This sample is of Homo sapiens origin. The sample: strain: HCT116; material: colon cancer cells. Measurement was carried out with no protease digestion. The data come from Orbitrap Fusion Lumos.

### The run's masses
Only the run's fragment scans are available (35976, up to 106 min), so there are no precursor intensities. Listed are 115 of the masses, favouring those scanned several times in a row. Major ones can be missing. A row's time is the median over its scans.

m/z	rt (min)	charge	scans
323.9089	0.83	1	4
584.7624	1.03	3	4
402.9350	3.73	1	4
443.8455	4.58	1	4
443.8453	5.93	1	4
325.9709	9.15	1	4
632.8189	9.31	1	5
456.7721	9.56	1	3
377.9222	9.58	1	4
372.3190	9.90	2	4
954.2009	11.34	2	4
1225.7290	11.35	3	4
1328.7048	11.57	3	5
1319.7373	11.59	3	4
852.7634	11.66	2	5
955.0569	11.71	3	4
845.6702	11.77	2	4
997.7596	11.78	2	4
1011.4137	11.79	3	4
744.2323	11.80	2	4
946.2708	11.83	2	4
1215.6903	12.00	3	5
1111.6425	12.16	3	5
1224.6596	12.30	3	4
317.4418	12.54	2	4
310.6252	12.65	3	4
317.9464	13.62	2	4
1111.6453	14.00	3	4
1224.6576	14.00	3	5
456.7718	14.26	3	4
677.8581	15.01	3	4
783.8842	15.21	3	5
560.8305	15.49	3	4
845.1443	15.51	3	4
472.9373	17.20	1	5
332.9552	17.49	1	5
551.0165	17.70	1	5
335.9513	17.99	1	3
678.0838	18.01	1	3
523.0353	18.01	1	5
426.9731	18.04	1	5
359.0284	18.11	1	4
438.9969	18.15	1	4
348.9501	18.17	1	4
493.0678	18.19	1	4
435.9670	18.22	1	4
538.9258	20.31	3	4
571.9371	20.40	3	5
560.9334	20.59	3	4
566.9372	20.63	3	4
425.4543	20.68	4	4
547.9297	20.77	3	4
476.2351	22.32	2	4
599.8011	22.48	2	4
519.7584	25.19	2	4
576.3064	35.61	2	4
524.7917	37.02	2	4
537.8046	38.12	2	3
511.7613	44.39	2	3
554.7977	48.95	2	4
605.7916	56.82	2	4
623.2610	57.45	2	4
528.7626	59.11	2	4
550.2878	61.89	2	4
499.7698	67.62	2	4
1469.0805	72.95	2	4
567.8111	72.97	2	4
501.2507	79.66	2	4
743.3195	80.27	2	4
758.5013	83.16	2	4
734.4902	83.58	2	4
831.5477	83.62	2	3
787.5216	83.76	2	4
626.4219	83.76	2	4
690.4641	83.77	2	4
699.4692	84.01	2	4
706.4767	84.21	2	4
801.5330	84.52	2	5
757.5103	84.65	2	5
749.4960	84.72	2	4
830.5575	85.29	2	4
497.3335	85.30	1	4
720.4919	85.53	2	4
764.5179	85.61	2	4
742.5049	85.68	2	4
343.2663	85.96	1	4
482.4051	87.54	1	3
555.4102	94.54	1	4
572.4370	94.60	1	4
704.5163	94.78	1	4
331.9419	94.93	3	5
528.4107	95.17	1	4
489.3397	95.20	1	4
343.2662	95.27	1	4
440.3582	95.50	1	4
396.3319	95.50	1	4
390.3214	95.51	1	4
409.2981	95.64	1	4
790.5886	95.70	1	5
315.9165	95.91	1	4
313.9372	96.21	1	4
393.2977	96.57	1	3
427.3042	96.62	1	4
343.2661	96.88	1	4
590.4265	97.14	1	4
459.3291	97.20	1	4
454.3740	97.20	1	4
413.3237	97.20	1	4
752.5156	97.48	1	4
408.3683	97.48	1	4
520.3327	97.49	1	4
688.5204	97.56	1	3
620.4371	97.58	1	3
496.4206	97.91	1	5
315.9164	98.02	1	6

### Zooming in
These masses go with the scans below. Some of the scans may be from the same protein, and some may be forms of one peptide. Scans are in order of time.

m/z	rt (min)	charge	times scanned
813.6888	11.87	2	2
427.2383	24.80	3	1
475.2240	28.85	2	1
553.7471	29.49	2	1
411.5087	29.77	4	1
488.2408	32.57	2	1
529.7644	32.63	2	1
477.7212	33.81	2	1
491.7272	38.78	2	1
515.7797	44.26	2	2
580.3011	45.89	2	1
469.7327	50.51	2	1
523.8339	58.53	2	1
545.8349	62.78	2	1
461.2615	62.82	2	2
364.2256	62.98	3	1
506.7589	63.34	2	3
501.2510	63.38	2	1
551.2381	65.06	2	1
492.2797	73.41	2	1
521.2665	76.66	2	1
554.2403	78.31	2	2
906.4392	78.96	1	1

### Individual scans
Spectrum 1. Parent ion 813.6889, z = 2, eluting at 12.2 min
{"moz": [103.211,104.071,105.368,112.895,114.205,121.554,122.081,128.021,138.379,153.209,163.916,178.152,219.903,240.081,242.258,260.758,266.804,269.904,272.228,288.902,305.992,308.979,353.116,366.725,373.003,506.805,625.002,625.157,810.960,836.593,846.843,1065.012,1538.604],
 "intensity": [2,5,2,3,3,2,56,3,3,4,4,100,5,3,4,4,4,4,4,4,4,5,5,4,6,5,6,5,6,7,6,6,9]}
Assignment: none found

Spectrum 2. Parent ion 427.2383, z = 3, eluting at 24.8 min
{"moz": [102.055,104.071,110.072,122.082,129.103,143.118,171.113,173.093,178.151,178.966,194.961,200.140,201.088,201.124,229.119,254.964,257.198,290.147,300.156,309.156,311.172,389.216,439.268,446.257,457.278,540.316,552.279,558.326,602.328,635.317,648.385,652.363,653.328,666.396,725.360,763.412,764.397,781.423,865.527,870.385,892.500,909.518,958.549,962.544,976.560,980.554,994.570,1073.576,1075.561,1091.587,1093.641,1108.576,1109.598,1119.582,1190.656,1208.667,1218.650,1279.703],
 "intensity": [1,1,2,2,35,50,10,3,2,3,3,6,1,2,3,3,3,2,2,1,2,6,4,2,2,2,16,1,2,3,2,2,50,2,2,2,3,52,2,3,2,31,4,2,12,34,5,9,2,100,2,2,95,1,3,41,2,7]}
Assignment: AVEAKKTYVRD
How sure: 0.99
From: Elongation factor Tu, mitochondrial (TUFM, P49411)
Ions assigned: 102.055 (imm E), 143.118 (a2), 171.113 (b2), 173.093 (EA-CO internal), 200.140 (AK internal), 201.088 (EA internal), 201.124 (VE-CO internal), 229.119 (VE internal), 257.198 (KK internal), 290.147 (y2), 300.156 (b3), 389.216 (y3), 457.278 (EAKK internal), 552.279 (y4), 635.317 (y5-H2O), 653.328 (y5), 763.412 (y6-H2O), 764.397 (y6-NH3), 781.423 (y6), 909.518 (y7), 962.544 (y8-H2O), 980.554 (y8), 1091.587 (y9-H2O), 1109.598 (y9), 1190.656 (y10-H2O), 1208.667 (y10), 1279.703 (parent)

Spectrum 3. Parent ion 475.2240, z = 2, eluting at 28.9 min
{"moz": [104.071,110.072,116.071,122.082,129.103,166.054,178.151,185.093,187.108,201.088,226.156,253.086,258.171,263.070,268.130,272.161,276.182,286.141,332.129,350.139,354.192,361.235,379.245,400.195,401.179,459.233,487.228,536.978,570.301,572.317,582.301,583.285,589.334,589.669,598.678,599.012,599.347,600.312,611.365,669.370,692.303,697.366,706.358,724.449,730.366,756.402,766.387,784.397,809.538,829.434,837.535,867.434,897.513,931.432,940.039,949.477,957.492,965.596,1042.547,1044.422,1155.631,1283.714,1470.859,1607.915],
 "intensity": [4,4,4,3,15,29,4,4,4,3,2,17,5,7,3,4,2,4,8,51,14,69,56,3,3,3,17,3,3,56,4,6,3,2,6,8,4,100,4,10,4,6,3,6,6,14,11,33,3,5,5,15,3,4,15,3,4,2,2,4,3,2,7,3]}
Assignment: NERSIPSM[Oxidation]
How sure: 0.99
From: DNA topoisomerase 2-alpha (TOP2A, P11388)
Ions assigned: 166.054 (y1), 185.093 (PS internal), 253.086 (y2), 286.141 (y3-CH4SO), 332.129 (y3-H2O), 350.139 (y3), 400.195 (b3), 459.233 (a4), 487.228 (b4), 572.317 (a5), 582.301 (b5-H2O), 583.285 (b5-NH3), 600.312 (b5), 669.370 (a6), 697.366 (b6), 706.358 (y6), 756.402 (a7), 766.387 (b7-H2O), 784.397 (b7)

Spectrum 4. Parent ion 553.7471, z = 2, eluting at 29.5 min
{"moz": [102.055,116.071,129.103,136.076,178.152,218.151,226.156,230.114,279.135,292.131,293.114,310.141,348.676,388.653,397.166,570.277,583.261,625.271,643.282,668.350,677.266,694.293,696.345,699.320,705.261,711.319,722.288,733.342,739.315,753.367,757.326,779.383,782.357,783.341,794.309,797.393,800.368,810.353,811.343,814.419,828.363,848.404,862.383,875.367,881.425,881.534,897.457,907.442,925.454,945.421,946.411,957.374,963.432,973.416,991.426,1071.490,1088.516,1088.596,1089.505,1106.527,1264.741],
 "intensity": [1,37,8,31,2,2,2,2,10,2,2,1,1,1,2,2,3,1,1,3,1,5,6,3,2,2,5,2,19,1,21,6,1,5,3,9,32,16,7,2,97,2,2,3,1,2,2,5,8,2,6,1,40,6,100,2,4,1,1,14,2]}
Assignment: EENRNNAYP
How sure: 0.99
From: NHL repeat-containing protein 2 (NHLRC2, Q8NBF2)
Ions assigned: 102.055 (a1), 116.071 (y1), 136.076 (imm Y), 279.135 (y2), 625.271 (b5-H2O), 643.282 (b5), 739.315 (b6-H2O), 757.326 (b6), 800.368 (a7), 810.353 (b7-H2O), 811.343 (b7-NH3), 828.363 (b7), 848.404 (y7), 963.432 (a8), 973.416 (b8-H2O), 991.426 (b8)
Looks chimeric with: SSDRHLTQY, charge 2, m/z 553.76; its peaks: 310.141 (y2), 583.261 (b5), 696.345 (b6), 797.393 (b7), 925.454 (b8)

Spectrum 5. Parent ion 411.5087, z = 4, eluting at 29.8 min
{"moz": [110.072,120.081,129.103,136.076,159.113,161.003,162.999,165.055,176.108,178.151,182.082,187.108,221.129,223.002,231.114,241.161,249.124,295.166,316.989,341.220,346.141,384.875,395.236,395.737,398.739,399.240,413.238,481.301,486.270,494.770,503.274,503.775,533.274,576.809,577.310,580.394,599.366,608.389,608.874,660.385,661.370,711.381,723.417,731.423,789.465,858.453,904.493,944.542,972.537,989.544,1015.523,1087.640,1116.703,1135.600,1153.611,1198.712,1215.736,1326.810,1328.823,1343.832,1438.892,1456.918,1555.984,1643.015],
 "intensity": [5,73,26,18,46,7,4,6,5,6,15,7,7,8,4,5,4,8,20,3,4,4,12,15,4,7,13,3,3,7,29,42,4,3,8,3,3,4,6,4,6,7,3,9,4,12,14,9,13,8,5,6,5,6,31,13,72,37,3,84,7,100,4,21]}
Assignment: SVLKSRKLAYRPPK
How sure: 0.99
From: Cytochrome c1, heme protein, mitochondrial (CYC1, P08574)
Ions assigned: 129.103 (y1-H2O), 136.076 (imm Y), 159.113 (a2), 187.108 (b2), 341.220 (y3), 599.366 (y10-H2O^2), 660.385 (y5), 731.423 (y6), 1198.712 (y10-NH3), 1215.736 (y10), 1326.810 (y11-NH3), 1343.832 (y11), 1456.918 (y12), 1555.984 (y13), 1643.015 (parent)

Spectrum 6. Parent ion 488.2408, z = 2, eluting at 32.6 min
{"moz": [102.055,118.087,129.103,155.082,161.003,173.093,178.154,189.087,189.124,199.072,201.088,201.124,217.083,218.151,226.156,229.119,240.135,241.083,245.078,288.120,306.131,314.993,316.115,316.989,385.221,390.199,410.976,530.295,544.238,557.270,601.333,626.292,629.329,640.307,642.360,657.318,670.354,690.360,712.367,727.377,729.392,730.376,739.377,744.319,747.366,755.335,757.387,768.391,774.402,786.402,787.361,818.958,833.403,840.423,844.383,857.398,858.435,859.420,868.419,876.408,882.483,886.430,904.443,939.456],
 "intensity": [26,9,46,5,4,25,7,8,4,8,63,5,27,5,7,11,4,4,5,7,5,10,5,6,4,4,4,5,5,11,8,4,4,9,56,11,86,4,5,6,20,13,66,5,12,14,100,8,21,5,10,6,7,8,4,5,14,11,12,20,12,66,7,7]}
Assignment: VERDGLSEA
How sure: 0.99
From: Bifunctional coenzyme A synthase (COASY, Q13057)
Ions assigned: 102.055 (imm E), 189.087 (SE-CO internal), 199.072 (SE-H2O internal), 201.088 (y2-H2O), 201.124 (a2), 217.083 (SE internal), 229.119 (b2), 288.120 (y3-H2O), 306.131 (y3), 385.221 (b3), 557.270 (b5), 642.360 (a6), 670.354 (b6), 729.392 (a7), 739.377 (b7-H2O), 747.366 (y7), 757.387 (b7), 858.435 (a8), 868.419 (b8-H2O), 876.408 (y8), 886.430 (b8)

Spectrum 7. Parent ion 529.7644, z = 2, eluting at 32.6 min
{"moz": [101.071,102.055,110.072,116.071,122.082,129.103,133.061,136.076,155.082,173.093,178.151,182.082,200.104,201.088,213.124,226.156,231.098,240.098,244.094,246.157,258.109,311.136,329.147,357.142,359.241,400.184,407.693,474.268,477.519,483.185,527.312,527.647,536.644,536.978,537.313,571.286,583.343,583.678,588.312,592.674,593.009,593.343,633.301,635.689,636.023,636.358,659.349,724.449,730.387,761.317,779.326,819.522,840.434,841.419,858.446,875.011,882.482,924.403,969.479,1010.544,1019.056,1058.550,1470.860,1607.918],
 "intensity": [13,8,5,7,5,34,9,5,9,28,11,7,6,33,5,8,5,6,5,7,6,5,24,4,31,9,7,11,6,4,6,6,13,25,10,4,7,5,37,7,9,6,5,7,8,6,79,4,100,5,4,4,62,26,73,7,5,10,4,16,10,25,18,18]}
Assignment: AEQAANDLRA
How sure: 0.99
From: Myosin-14 (MYH14, Q7Z406)
Ions assigned: 101.071 (imm Q), 102.055 (imm E), 173.093 (a2), 200.104 (QA internal), 201.088 (b2), 240.098 (EQ-H2O internal), 246.157 (y2), 258.109 (EQ internal), 311.136 (b3-H2O), 329.147 (b3), 359.241 (y3), 400.184 (b4), 474.268 (y4), 571.286 (y5-NH3), 588.312 (y5), 659.349 (y6), 730.387 (y7), 840.434 (y8-H2O), 841.419 (y8-NH3), 858.446 (y8), 969.479 (b9)

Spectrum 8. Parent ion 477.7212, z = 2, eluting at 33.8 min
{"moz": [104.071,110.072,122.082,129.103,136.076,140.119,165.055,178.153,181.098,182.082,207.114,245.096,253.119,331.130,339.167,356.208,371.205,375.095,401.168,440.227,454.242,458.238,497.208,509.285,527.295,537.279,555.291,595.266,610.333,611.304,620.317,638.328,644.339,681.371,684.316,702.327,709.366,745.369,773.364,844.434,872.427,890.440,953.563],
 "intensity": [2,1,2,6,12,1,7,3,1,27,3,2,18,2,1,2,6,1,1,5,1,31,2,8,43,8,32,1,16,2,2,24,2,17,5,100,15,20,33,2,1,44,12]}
Assignment: RVDSPM[Oxidation]AY
How sure: 0.99
From: Occludin (OCLN, Q16625)
Ions assigned: 136.076 (imm Y), 182.082 (y1), 245.096 (PM[Oxidation] internal), 253.119 (y2), 371.205 (b3), 440.227 (b4-H2O), 458.238 (b4), 497.208 (y4), 527.295 (a5), 537.279 (b5-H2O), 555.291 (b5), 638.328 (b6-CH4SO), 684.316 (b6-H2O), 702.327 (b6), 709.366 (b7-CH4SO), 745.369 (a7), 773.364 (b7)

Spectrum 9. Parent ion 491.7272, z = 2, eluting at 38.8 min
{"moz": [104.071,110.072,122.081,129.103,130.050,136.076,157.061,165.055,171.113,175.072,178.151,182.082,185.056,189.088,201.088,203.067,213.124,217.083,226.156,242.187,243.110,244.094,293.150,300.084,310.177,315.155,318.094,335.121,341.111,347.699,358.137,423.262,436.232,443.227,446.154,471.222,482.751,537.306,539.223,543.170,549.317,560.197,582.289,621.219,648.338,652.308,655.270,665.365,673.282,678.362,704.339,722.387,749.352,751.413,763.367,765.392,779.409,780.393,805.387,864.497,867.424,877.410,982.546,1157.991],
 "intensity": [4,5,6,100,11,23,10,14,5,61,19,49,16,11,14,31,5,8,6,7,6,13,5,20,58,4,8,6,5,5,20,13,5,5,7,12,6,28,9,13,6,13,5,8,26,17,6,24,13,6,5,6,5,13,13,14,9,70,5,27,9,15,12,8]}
Assignment: DSDQNLKY
How sure: 0.99
From: AP-3 complex subunit delta-1 (AP3D1, O14617)
Ions assigned: 136.076 (imm Y), 175.072 (a2), 182.082 (y1), 185.056 (b2-H2O), 203.067 (b2), 242.187 (LK internal), 243.110 (QN internal), 244.094 (DQ internal), 293.150 (y2-NH3), 300.084 (b3-H2O), 310.177 (y2), 318.094 (b3), 358.137 (DQN internal), 423.262 (y3), 446.154 (b4), 471.222 (DQNL internal), 537.306 (y4), 543.170 (b5-NH3), 560.197 (b5), 648.338 (y5-NH3), 655.270 (b6-H2O), 665.365 (y5), 673.282 (b6), 763.367 (y6-NH3), 780.393 (y6), 867.424 (y7)

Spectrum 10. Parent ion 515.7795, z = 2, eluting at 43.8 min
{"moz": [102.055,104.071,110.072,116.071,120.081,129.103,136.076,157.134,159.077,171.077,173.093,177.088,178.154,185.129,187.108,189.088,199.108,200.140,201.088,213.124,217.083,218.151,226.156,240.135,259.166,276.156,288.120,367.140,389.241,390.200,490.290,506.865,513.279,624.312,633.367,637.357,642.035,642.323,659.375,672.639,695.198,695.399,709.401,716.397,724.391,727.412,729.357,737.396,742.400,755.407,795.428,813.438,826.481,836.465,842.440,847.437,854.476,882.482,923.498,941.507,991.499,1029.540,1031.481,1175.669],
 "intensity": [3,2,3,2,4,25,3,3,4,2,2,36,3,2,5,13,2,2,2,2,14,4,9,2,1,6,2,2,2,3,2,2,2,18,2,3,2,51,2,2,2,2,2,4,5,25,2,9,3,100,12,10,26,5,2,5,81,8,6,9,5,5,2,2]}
Assignment: EERVQIVSA
How sure: 0.65
Alternatives: ERLQDIVSA, 0.30
From: NFX1-type zinc finger-containing protein 1 (ZNFX1, Q9P2E3), if the peptide is right
Ions assigned (top candidate): 102.055 (a1), 159.077 (y2-H2O), 177.088 (y2), 187.108 (VS internal), 276.156 (y3), 389.241 (y4), 513.279 (ERVQ internal), 624.312 (b5-H2O), 642.323 (b5), 727.412 (a6), 737.396 (b6-H2O), 755.407 (b6), 826.481 (a7), 836.465 (b7-H2O), 854.476 (b7), 923.498 (b8-H2O), 941.507 (b8)

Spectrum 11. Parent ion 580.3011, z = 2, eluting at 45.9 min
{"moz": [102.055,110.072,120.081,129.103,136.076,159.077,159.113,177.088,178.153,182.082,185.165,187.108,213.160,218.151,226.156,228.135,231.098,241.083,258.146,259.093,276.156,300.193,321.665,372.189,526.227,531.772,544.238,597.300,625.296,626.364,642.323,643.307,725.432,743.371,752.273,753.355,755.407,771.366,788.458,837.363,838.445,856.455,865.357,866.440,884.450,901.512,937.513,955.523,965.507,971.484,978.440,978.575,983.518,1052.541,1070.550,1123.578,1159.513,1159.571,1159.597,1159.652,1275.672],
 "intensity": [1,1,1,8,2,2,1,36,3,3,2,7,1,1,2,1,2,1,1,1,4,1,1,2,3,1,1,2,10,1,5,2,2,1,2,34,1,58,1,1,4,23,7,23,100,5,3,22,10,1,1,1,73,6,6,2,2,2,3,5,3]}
Assignment: EEERVQIVSA
How sure: 0.99
From: NFX1-type zinc finger-containing protein 1 (ZNFX1, Q9P2E3)
Ions assigned: 102.055 (a1), 159.077 (y2-H2O), 159.113 (VS-CO internal), 177.088 (y2), 185.165 (IV-CO internal), 187.108 (VS internal), 213.160 (IV internal), 228.135 (VQ internal), 231.098 (a2), 241.083 (b2-H2O), 258.146 (y3-H2O), 259.093 (b2), 276.156 (y3), 300.193 (IVS internal), 526.227 (b4-H2O), 544.238 (b4), 625.296 (b5-H2O), 643.307 (b5), 743.371 (a6), 753.355 (b6-H2O), 771.366 (b6), 856.455 (a7), 866.440 (b7-H2O), 884.450 (b7), 901.512 (y8), 955.523 (a8), 965.507 (b8-H2O), 983.518 (b8), 1052.541 (b9-H2O), 1070.550 (b9), 1159.597 (parent)

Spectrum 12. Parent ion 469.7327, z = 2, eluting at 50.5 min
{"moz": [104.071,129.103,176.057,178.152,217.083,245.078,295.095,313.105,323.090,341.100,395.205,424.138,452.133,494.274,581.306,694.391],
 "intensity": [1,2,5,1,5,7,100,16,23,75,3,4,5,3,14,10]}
Assignment: DELSVGRY
How sure: 0.99
From: Homeobox protein Hox-A9 (HOXA9, P31269)
Ions assigned: 217.083 (a2), 245.078 (b2), 395.205 (y3), 494.274 (y4), 581.306 (y5), 694.391 (y6)

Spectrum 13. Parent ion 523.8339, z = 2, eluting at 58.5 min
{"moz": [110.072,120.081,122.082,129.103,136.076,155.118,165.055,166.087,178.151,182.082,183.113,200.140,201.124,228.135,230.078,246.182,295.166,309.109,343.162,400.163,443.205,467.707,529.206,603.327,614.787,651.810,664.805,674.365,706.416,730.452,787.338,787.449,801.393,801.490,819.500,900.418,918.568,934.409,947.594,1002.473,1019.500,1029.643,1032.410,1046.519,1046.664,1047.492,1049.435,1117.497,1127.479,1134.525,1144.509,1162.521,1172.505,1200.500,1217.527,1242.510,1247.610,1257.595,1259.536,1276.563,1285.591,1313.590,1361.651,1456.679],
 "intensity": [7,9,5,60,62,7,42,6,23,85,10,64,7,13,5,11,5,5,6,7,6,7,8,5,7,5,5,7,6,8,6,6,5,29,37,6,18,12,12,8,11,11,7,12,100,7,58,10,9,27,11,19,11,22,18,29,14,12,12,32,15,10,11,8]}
Assignment: KVLEFLAKV
How sure: 0.90
From: Melanoma-associated antigen B2 (MAGEB2, O15479) (or a close relative)
Ions assigned: 120.081 (imm F), 246.182 (y2), 706.416 (y6), 730.452 (b6), 801.490 (b7), 819.500 (y7), 918.568 (y8), 1046.664 (parent)
Looks chimeric with: NLDFHEKYNDLY, charge 3, m/z 524.24; its peaks: 182.082 (y1), 228.135 (b2), 295.166 (y2), 343.162 (b3), 1047.492 (b8), 1276.563 (b10), 1456.679 (y11)

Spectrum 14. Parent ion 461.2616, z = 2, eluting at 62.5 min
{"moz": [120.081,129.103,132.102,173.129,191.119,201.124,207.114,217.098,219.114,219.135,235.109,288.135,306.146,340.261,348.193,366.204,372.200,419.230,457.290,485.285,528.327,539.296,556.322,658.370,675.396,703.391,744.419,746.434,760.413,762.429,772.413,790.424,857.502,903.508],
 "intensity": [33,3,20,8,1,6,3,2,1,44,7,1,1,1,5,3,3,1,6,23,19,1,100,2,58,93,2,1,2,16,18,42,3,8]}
Assignment: RSAGLAFSL
How sure: 0.90
From: Serpin H1 (SERPINH1, P50454)
Ions assigned: 120.081 (imm F), 132.102 (y1), 191.119 (AF-CO internal), 201.124 (y2-H2O), 207.114 (FS-CO internal), 217.098 (FS-H2O internal), 219.114 (AF internal), 219.135 (y2), 235.109 (FS internal), 288.135 (AFS-H2O internal), 306.146 (AFS internal), 348.193 (y3-H2O), 366.204 (y3), 372.200 (b4), 419.230 (y4-H2O), 457.290 (a5), 485.285 (b5), 528.327 (a6), 539.296 (b6-NH3), 556.322 (b6), 675.396 (a7), 703.391 (b7), 762.429 (a8), 772.413 (b8-H2O), 790.424 (b8)

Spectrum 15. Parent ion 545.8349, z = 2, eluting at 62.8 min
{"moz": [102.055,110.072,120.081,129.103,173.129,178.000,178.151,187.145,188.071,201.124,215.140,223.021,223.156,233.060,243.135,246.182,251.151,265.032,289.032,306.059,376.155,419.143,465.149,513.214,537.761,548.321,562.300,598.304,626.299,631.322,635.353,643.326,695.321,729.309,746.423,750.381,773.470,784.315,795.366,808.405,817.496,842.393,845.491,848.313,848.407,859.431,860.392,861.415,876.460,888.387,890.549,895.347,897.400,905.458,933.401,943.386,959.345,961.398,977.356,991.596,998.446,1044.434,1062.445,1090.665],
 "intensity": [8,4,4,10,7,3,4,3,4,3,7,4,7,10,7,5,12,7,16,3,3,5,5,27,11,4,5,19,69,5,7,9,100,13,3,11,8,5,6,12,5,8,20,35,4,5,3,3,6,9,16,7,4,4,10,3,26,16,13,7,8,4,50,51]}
Assignment: SLFERLVKV
How sure: 0.70
From: NFX1-type zinc finger-containing protein 1 (ZNFX1, Q9P2E3), if the peptide is right
Ions assigned: 102.055 (imm E), 120.081 (imm F), 173.129 (a2), 201.124 (b2), 246.182 (y2), 746.423 (b6), 817.496 (a7), 845.491 (b7), 890.549 (y7), 1090.665 (parent)

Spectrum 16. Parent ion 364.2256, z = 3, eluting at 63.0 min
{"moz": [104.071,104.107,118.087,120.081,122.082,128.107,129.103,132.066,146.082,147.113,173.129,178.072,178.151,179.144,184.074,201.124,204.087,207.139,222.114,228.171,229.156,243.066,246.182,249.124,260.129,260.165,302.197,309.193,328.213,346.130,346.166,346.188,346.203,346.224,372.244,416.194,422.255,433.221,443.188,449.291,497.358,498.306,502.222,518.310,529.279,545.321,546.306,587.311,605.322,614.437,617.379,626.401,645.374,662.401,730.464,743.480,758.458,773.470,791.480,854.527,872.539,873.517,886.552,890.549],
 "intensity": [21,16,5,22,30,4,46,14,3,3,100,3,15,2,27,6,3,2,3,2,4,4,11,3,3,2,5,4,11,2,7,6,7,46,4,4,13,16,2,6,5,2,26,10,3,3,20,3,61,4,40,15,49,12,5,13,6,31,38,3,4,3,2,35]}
Assignment: SLFERLVKV
How sure: 0.99
From: NFX1-type zinc finger-containing protein 1 (ZNFX1, Q9P2E3)
Ions assigned: 118.087 (y1), 120.081 (imm F), 173.129 (y3^2), 201.124 (b2), 228.171 (y2-H2O), 229.156 (y2-NH3), 246.182 (y2), 372.244 (y6^2), 433.221 (FER internal), 497.358 (RLVK internal), 498.306 (ERLV internal), 546.306 (LFER internal), 614.437 (y5), 743.480 (y6), 872.539 (y7-H2O), 873.517 (y7-NH3), 890.549 (y7)

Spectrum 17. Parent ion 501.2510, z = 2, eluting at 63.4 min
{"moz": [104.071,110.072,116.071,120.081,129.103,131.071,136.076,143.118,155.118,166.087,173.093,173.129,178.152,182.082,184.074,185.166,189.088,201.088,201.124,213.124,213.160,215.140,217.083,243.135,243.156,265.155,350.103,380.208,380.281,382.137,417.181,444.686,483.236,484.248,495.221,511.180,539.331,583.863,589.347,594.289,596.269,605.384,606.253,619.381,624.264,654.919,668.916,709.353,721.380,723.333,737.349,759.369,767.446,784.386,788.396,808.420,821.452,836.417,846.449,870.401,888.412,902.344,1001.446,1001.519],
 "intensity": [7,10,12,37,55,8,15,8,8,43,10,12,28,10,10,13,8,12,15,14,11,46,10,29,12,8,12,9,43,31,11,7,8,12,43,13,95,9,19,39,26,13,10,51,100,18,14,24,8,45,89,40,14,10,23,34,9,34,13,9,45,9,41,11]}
Assignment: LEDEHLVF
How sure: 0.99
From: Thiosulfate:glutathione sulfurtransferase (TSTD1, Q8NFU3)
Ions assigned: 110.072 (imm H), 120.081 (imm F), 166.087 (y1), 215.140 (a2), 243.135 (b2), 265.155 (y2), 382.137 (DEH internal), 495.221 (DEHL internal), 511.180 (EDEH internal), 596.269 (a5), 606.253 (b5-H2O), 624.264 (b5), 709.353 (a6), 737.349 (b6), 759.369 (y6), 808.420 (a7), 836.417 (b7), 870.401 (y7-H2O), 888.412 (y7)

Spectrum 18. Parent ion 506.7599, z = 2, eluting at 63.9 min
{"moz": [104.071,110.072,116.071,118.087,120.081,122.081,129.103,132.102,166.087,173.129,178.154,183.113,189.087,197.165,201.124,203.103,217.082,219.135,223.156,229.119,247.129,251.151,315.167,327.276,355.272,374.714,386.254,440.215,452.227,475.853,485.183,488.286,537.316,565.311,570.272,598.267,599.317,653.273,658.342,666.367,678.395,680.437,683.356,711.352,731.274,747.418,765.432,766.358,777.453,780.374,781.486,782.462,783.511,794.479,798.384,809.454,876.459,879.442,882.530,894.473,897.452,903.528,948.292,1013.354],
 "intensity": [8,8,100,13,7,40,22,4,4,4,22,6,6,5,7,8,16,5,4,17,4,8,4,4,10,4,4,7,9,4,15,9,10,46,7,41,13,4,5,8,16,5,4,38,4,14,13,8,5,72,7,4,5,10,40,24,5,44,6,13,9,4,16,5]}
Assignment: SEMHLLSVP
How sure: 0.95
From: Muscle, skeletal receptor tyrosine-protein kinase (MUSK, O15146)
Ions assigned: 110.072 (imm H), 116.071 (y1), 173.129 (LS-CO internal), 183.113 (LS-H2O internal), 189.087 (a2), 201.124 (LS internal), 217.082 (b2), 223.156 (HL-CO internal), 251.151 (HL internal), 485.183 (b4), 570.272 (a5), 598.267 (b5), 683.356 (a6), 711.352 (b6), 780.374 (b7-H2O), 798.384 (b7), 879.442 (b8-H2O), 897.452 (b8)

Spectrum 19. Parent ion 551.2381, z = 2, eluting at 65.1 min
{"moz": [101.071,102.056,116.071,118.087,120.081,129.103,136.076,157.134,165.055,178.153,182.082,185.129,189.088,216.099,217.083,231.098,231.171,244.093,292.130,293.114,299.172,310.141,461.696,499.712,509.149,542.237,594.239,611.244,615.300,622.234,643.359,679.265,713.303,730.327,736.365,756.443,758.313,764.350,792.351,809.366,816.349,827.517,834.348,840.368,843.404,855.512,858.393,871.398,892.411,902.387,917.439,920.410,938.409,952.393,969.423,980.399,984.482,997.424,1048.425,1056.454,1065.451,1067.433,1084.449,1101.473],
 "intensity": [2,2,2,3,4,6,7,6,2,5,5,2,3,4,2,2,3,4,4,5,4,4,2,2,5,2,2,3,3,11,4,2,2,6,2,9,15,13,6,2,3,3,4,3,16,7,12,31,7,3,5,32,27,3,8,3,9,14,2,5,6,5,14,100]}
Assignment: no confident match

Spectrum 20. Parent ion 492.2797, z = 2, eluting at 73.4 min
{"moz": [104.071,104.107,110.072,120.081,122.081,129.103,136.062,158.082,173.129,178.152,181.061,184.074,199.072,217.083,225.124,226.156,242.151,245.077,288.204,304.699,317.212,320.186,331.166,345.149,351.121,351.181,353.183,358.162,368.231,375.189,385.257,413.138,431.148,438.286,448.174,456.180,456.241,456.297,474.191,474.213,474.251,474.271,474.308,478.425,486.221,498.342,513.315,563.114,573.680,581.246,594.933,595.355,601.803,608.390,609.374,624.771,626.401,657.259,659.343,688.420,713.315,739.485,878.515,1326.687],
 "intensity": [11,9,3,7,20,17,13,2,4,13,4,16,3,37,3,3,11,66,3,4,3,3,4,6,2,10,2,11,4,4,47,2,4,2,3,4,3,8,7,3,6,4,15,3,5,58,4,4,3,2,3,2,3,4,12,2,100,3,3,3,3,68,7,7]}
Assignment: DELQLPRL
How sure: 0.99
From: Immunoglobulin-binding protein 1 (IGBP1, P78318)
Ions assigned: 217.083 (a2), 242.151 (LQ internal), 245.077 (b2), 288.204 (y2), 358.162 (b3), 368.231 (y3-NH3), 385.257 (y3), 486.221 (b4), 498.342 (y4), 609.374 (y5-NH3), 626.401 (y5), 739.485 (y6)

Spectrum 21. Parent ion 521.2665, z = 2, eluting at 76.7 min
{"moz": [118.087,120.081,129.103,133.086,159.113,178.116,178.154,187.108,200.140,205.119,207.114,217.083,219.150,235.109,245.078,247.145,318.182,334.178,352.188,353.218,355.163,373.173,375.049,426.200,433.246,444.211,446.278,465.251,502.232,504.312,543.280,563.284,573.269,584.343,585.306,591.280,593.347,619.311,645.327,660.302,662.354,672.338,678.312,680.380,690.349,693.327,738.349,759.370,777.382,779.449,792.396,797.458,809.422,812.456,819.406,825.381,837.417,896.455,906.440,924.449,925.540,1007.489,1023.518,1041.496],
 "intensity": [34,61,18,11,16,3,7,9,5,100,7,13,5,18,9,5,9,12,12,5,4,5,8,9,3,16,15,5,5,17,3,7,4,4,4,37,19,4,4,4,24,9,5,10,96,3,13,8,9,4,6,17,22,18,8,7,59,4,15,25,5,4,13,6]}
Assignment: DEKAFVFSV
How sure: 0.99
From: UPF0547 protein C16orf87 (C16orf87, Q6PH81)
Ions assigned: 118.087 (y1), 120.081 (imm F), 187.108 (y2-H2O), 200.140 (KA internal), 205.119 (y2), 207.114 (FS-CO internal), 217.083 (a2), 219.150 (FV-CO internal), 235.109 (FS internal), 245.078 (b2), 247.145 (FV internal), 318.182 (AFV internal), 334.178 (y3-H2O), 352.188 (y3), 355.163 (b3-H2O), 373.173 (b3), 426.200 (b4-H2O), 433.246 (y4-H2O), 444.211 (b4), 446.278 (KAFV internal), 465.251 (AFVF internal), 563.284 (a5), 573.269 (b5-H2O), 591.280 (b5), 662.354 (a6), 672.338 (b6-H2O), 690.349 (b6), 779.449 (y7-H2O), 797.458 (y7), 809.422 (a7), 819.406 (b7-H2O), 837.417 (b7), 896.455 (a8), 906.440 (b8-H2O), 924.449 (b8)

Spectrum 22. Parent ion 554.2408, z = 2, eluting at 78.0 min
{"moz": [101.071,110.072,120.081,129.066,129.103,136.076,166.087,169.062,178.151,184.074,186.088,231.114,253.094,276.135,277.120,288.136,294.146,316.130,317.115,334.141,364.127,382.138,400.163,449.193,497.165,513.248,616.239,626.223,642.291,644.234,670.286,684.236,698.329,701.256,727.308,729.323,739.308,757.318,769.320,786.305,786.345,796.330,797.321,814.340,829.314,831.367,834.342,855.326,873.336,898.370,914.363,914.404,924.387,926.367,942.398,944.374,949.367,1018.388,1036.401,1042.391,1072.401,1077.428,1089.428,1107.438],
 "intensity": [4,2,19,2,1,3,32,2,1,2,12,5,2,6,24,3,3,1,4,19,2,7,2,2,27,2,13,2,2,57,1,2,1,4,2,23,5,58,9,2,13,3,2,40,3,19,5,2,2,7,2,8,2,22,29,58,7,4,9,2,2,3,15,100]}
Assignment: DEHDFLGQF
How sure: 0.99
From: Copine-2 (CPNE2, Q96FN4)
Ions assigned: 101.071 (imm Q), 110.072 (imm H), 120.081 (imm F), 166.087 (y1), 186.088 (GQ internal), 253.094 (HD internal), 276.135 (y2-H2O), 277.120 (y2-NH3), 294.146 (y2), 334.141 (y3-NH3), 364.127 (b3-H2O), 382.138 (b3), 400.163 (HDF internal), 497.165 (b4), 513.248 (HDFL internal), 616.239 (a5), 626.223 (b5-H2O), 644.234 (b5), 729.323 (a6), 739.308 (b6-H2O), 757.318 (b6), 786.345 (a7), 796.330 (b7-H2O), 814.340 (b7), 914.404 (a8), 924.387 (b8-H2O), 942.398 (b8)

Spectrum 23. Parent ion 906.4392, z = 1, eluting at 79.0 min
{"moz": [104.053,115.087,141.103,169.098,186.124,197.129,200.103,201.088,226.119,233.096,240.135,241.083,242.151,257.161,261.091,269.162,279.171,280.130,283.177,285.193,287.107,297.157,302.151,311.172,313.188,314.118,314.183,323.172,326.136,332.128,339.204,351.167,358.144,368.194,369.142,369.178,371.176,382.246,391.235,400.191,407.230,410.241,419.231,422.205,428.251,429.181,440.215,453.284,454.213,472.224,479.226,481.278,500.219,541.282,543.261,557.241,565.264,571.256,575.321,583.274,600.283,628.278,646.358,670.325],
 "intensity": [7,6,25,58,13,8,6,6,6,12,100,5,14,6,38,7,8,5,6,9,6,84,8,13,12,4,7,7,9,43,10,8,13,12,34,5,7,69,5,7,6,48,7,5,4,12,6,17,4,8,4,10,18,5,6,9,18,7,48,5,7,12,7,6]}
Assignment: MEAPAAGLF
How sure: 0.99
From: Dolichyl-diphosphooligosaccharide--protein glycosyltransferase subunit 1 (RPN1, P04843)
Ions assigned: 104.053 (imm M), 200.103 (AAG internal), 233.096 (a2), 240.135 (APA internal), 242.151 (AGL internal), 261.091 (b2), 279.171 (y2), 297.157 (PAAG internal), 311.172 (APAA internal), 313.188 (AAGL internal), 332.128 (b3), 369.178 (EAPA internal), 407.230 (y4), 410.241 (PAAGL internal), 429.181 (b4), 472.224 (a5), 500.219 (b5), 543.261 (a6), 571.256 (b6), 575.321 (y6), 600.283 (a7), 628.278 (b7), 646.358 (y7)

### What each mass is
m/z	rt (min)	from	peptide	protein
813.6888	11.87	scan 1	unassigned	-
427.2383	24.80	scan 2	AVEAKKTYVRD	TUFM
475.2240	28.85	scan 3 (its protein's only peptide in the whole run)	NERSIPSM[Oxidation]	TOP2A (rests on one peptide)
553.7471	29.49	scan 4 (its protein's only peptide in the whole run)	EENRNNAYP	NHLRC2 (rests on one peptide)
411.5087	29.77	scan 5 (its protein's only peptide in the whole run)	SVLKSRKLAYRPPK	CYC1 (rests on one peptide)
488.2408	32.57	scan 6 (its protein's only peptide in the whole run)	VERDGLSEA	COASY (rests on one peptide)
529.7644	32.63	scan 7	AEQAANDLRA	MYH14
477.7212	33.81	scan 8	RVDSPM[Oxidation]AY	OCLN
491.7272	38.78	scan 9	DSDQNLKY	AP3D1
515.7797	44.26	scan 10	EERVQIVSA (uncertain)	ZNFX1, if the peptide is right
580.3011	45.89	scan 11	EEERVQIVSA	ZNFX1
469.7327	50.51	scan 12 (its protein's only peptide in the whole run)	DELSVGRY	HOXA9 (rests on one peptide)
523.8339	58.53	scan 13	KVLEFLAKV	MAGEB2 (or a close relative)
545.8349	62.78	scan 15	SLFERLVKV (uncertain)	ZNFX1, if the peptide is right
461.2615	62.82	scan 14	RSAGLAFSL	SERPINH1
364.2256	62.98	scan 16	SLFERLVKV	ZNFX1
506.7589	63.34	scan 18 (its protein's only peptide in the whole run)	SEMHLLSVP	MUSK (rests on one peptide)
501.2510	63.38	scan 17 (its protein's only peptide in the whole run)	LEDEHLVF	TSTD1 (rests on one peptide)
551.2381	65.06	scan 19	unassigned	-
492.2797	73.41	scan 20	DELQLPRL	IGBP1
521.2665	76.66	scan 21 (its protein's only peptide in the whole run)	DEKAFVFSV	C16orf87 (rests on one peptide)
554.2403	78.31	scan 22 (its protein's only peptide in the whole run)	DEHDFLGQF	CPNE2 (rests on one peptide)
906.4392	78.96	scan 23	MEAPAAGLF	RPN1

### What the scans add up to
- Scans 11 and 16: 2 peptides of NFX1-type zinc finger-containing protein 1 (ZNFX1, Q9P2E3). These scans cover residues 1054-1062 and 1829-1838 of its 1918 residues. Scans 10 and 15 may belong here too.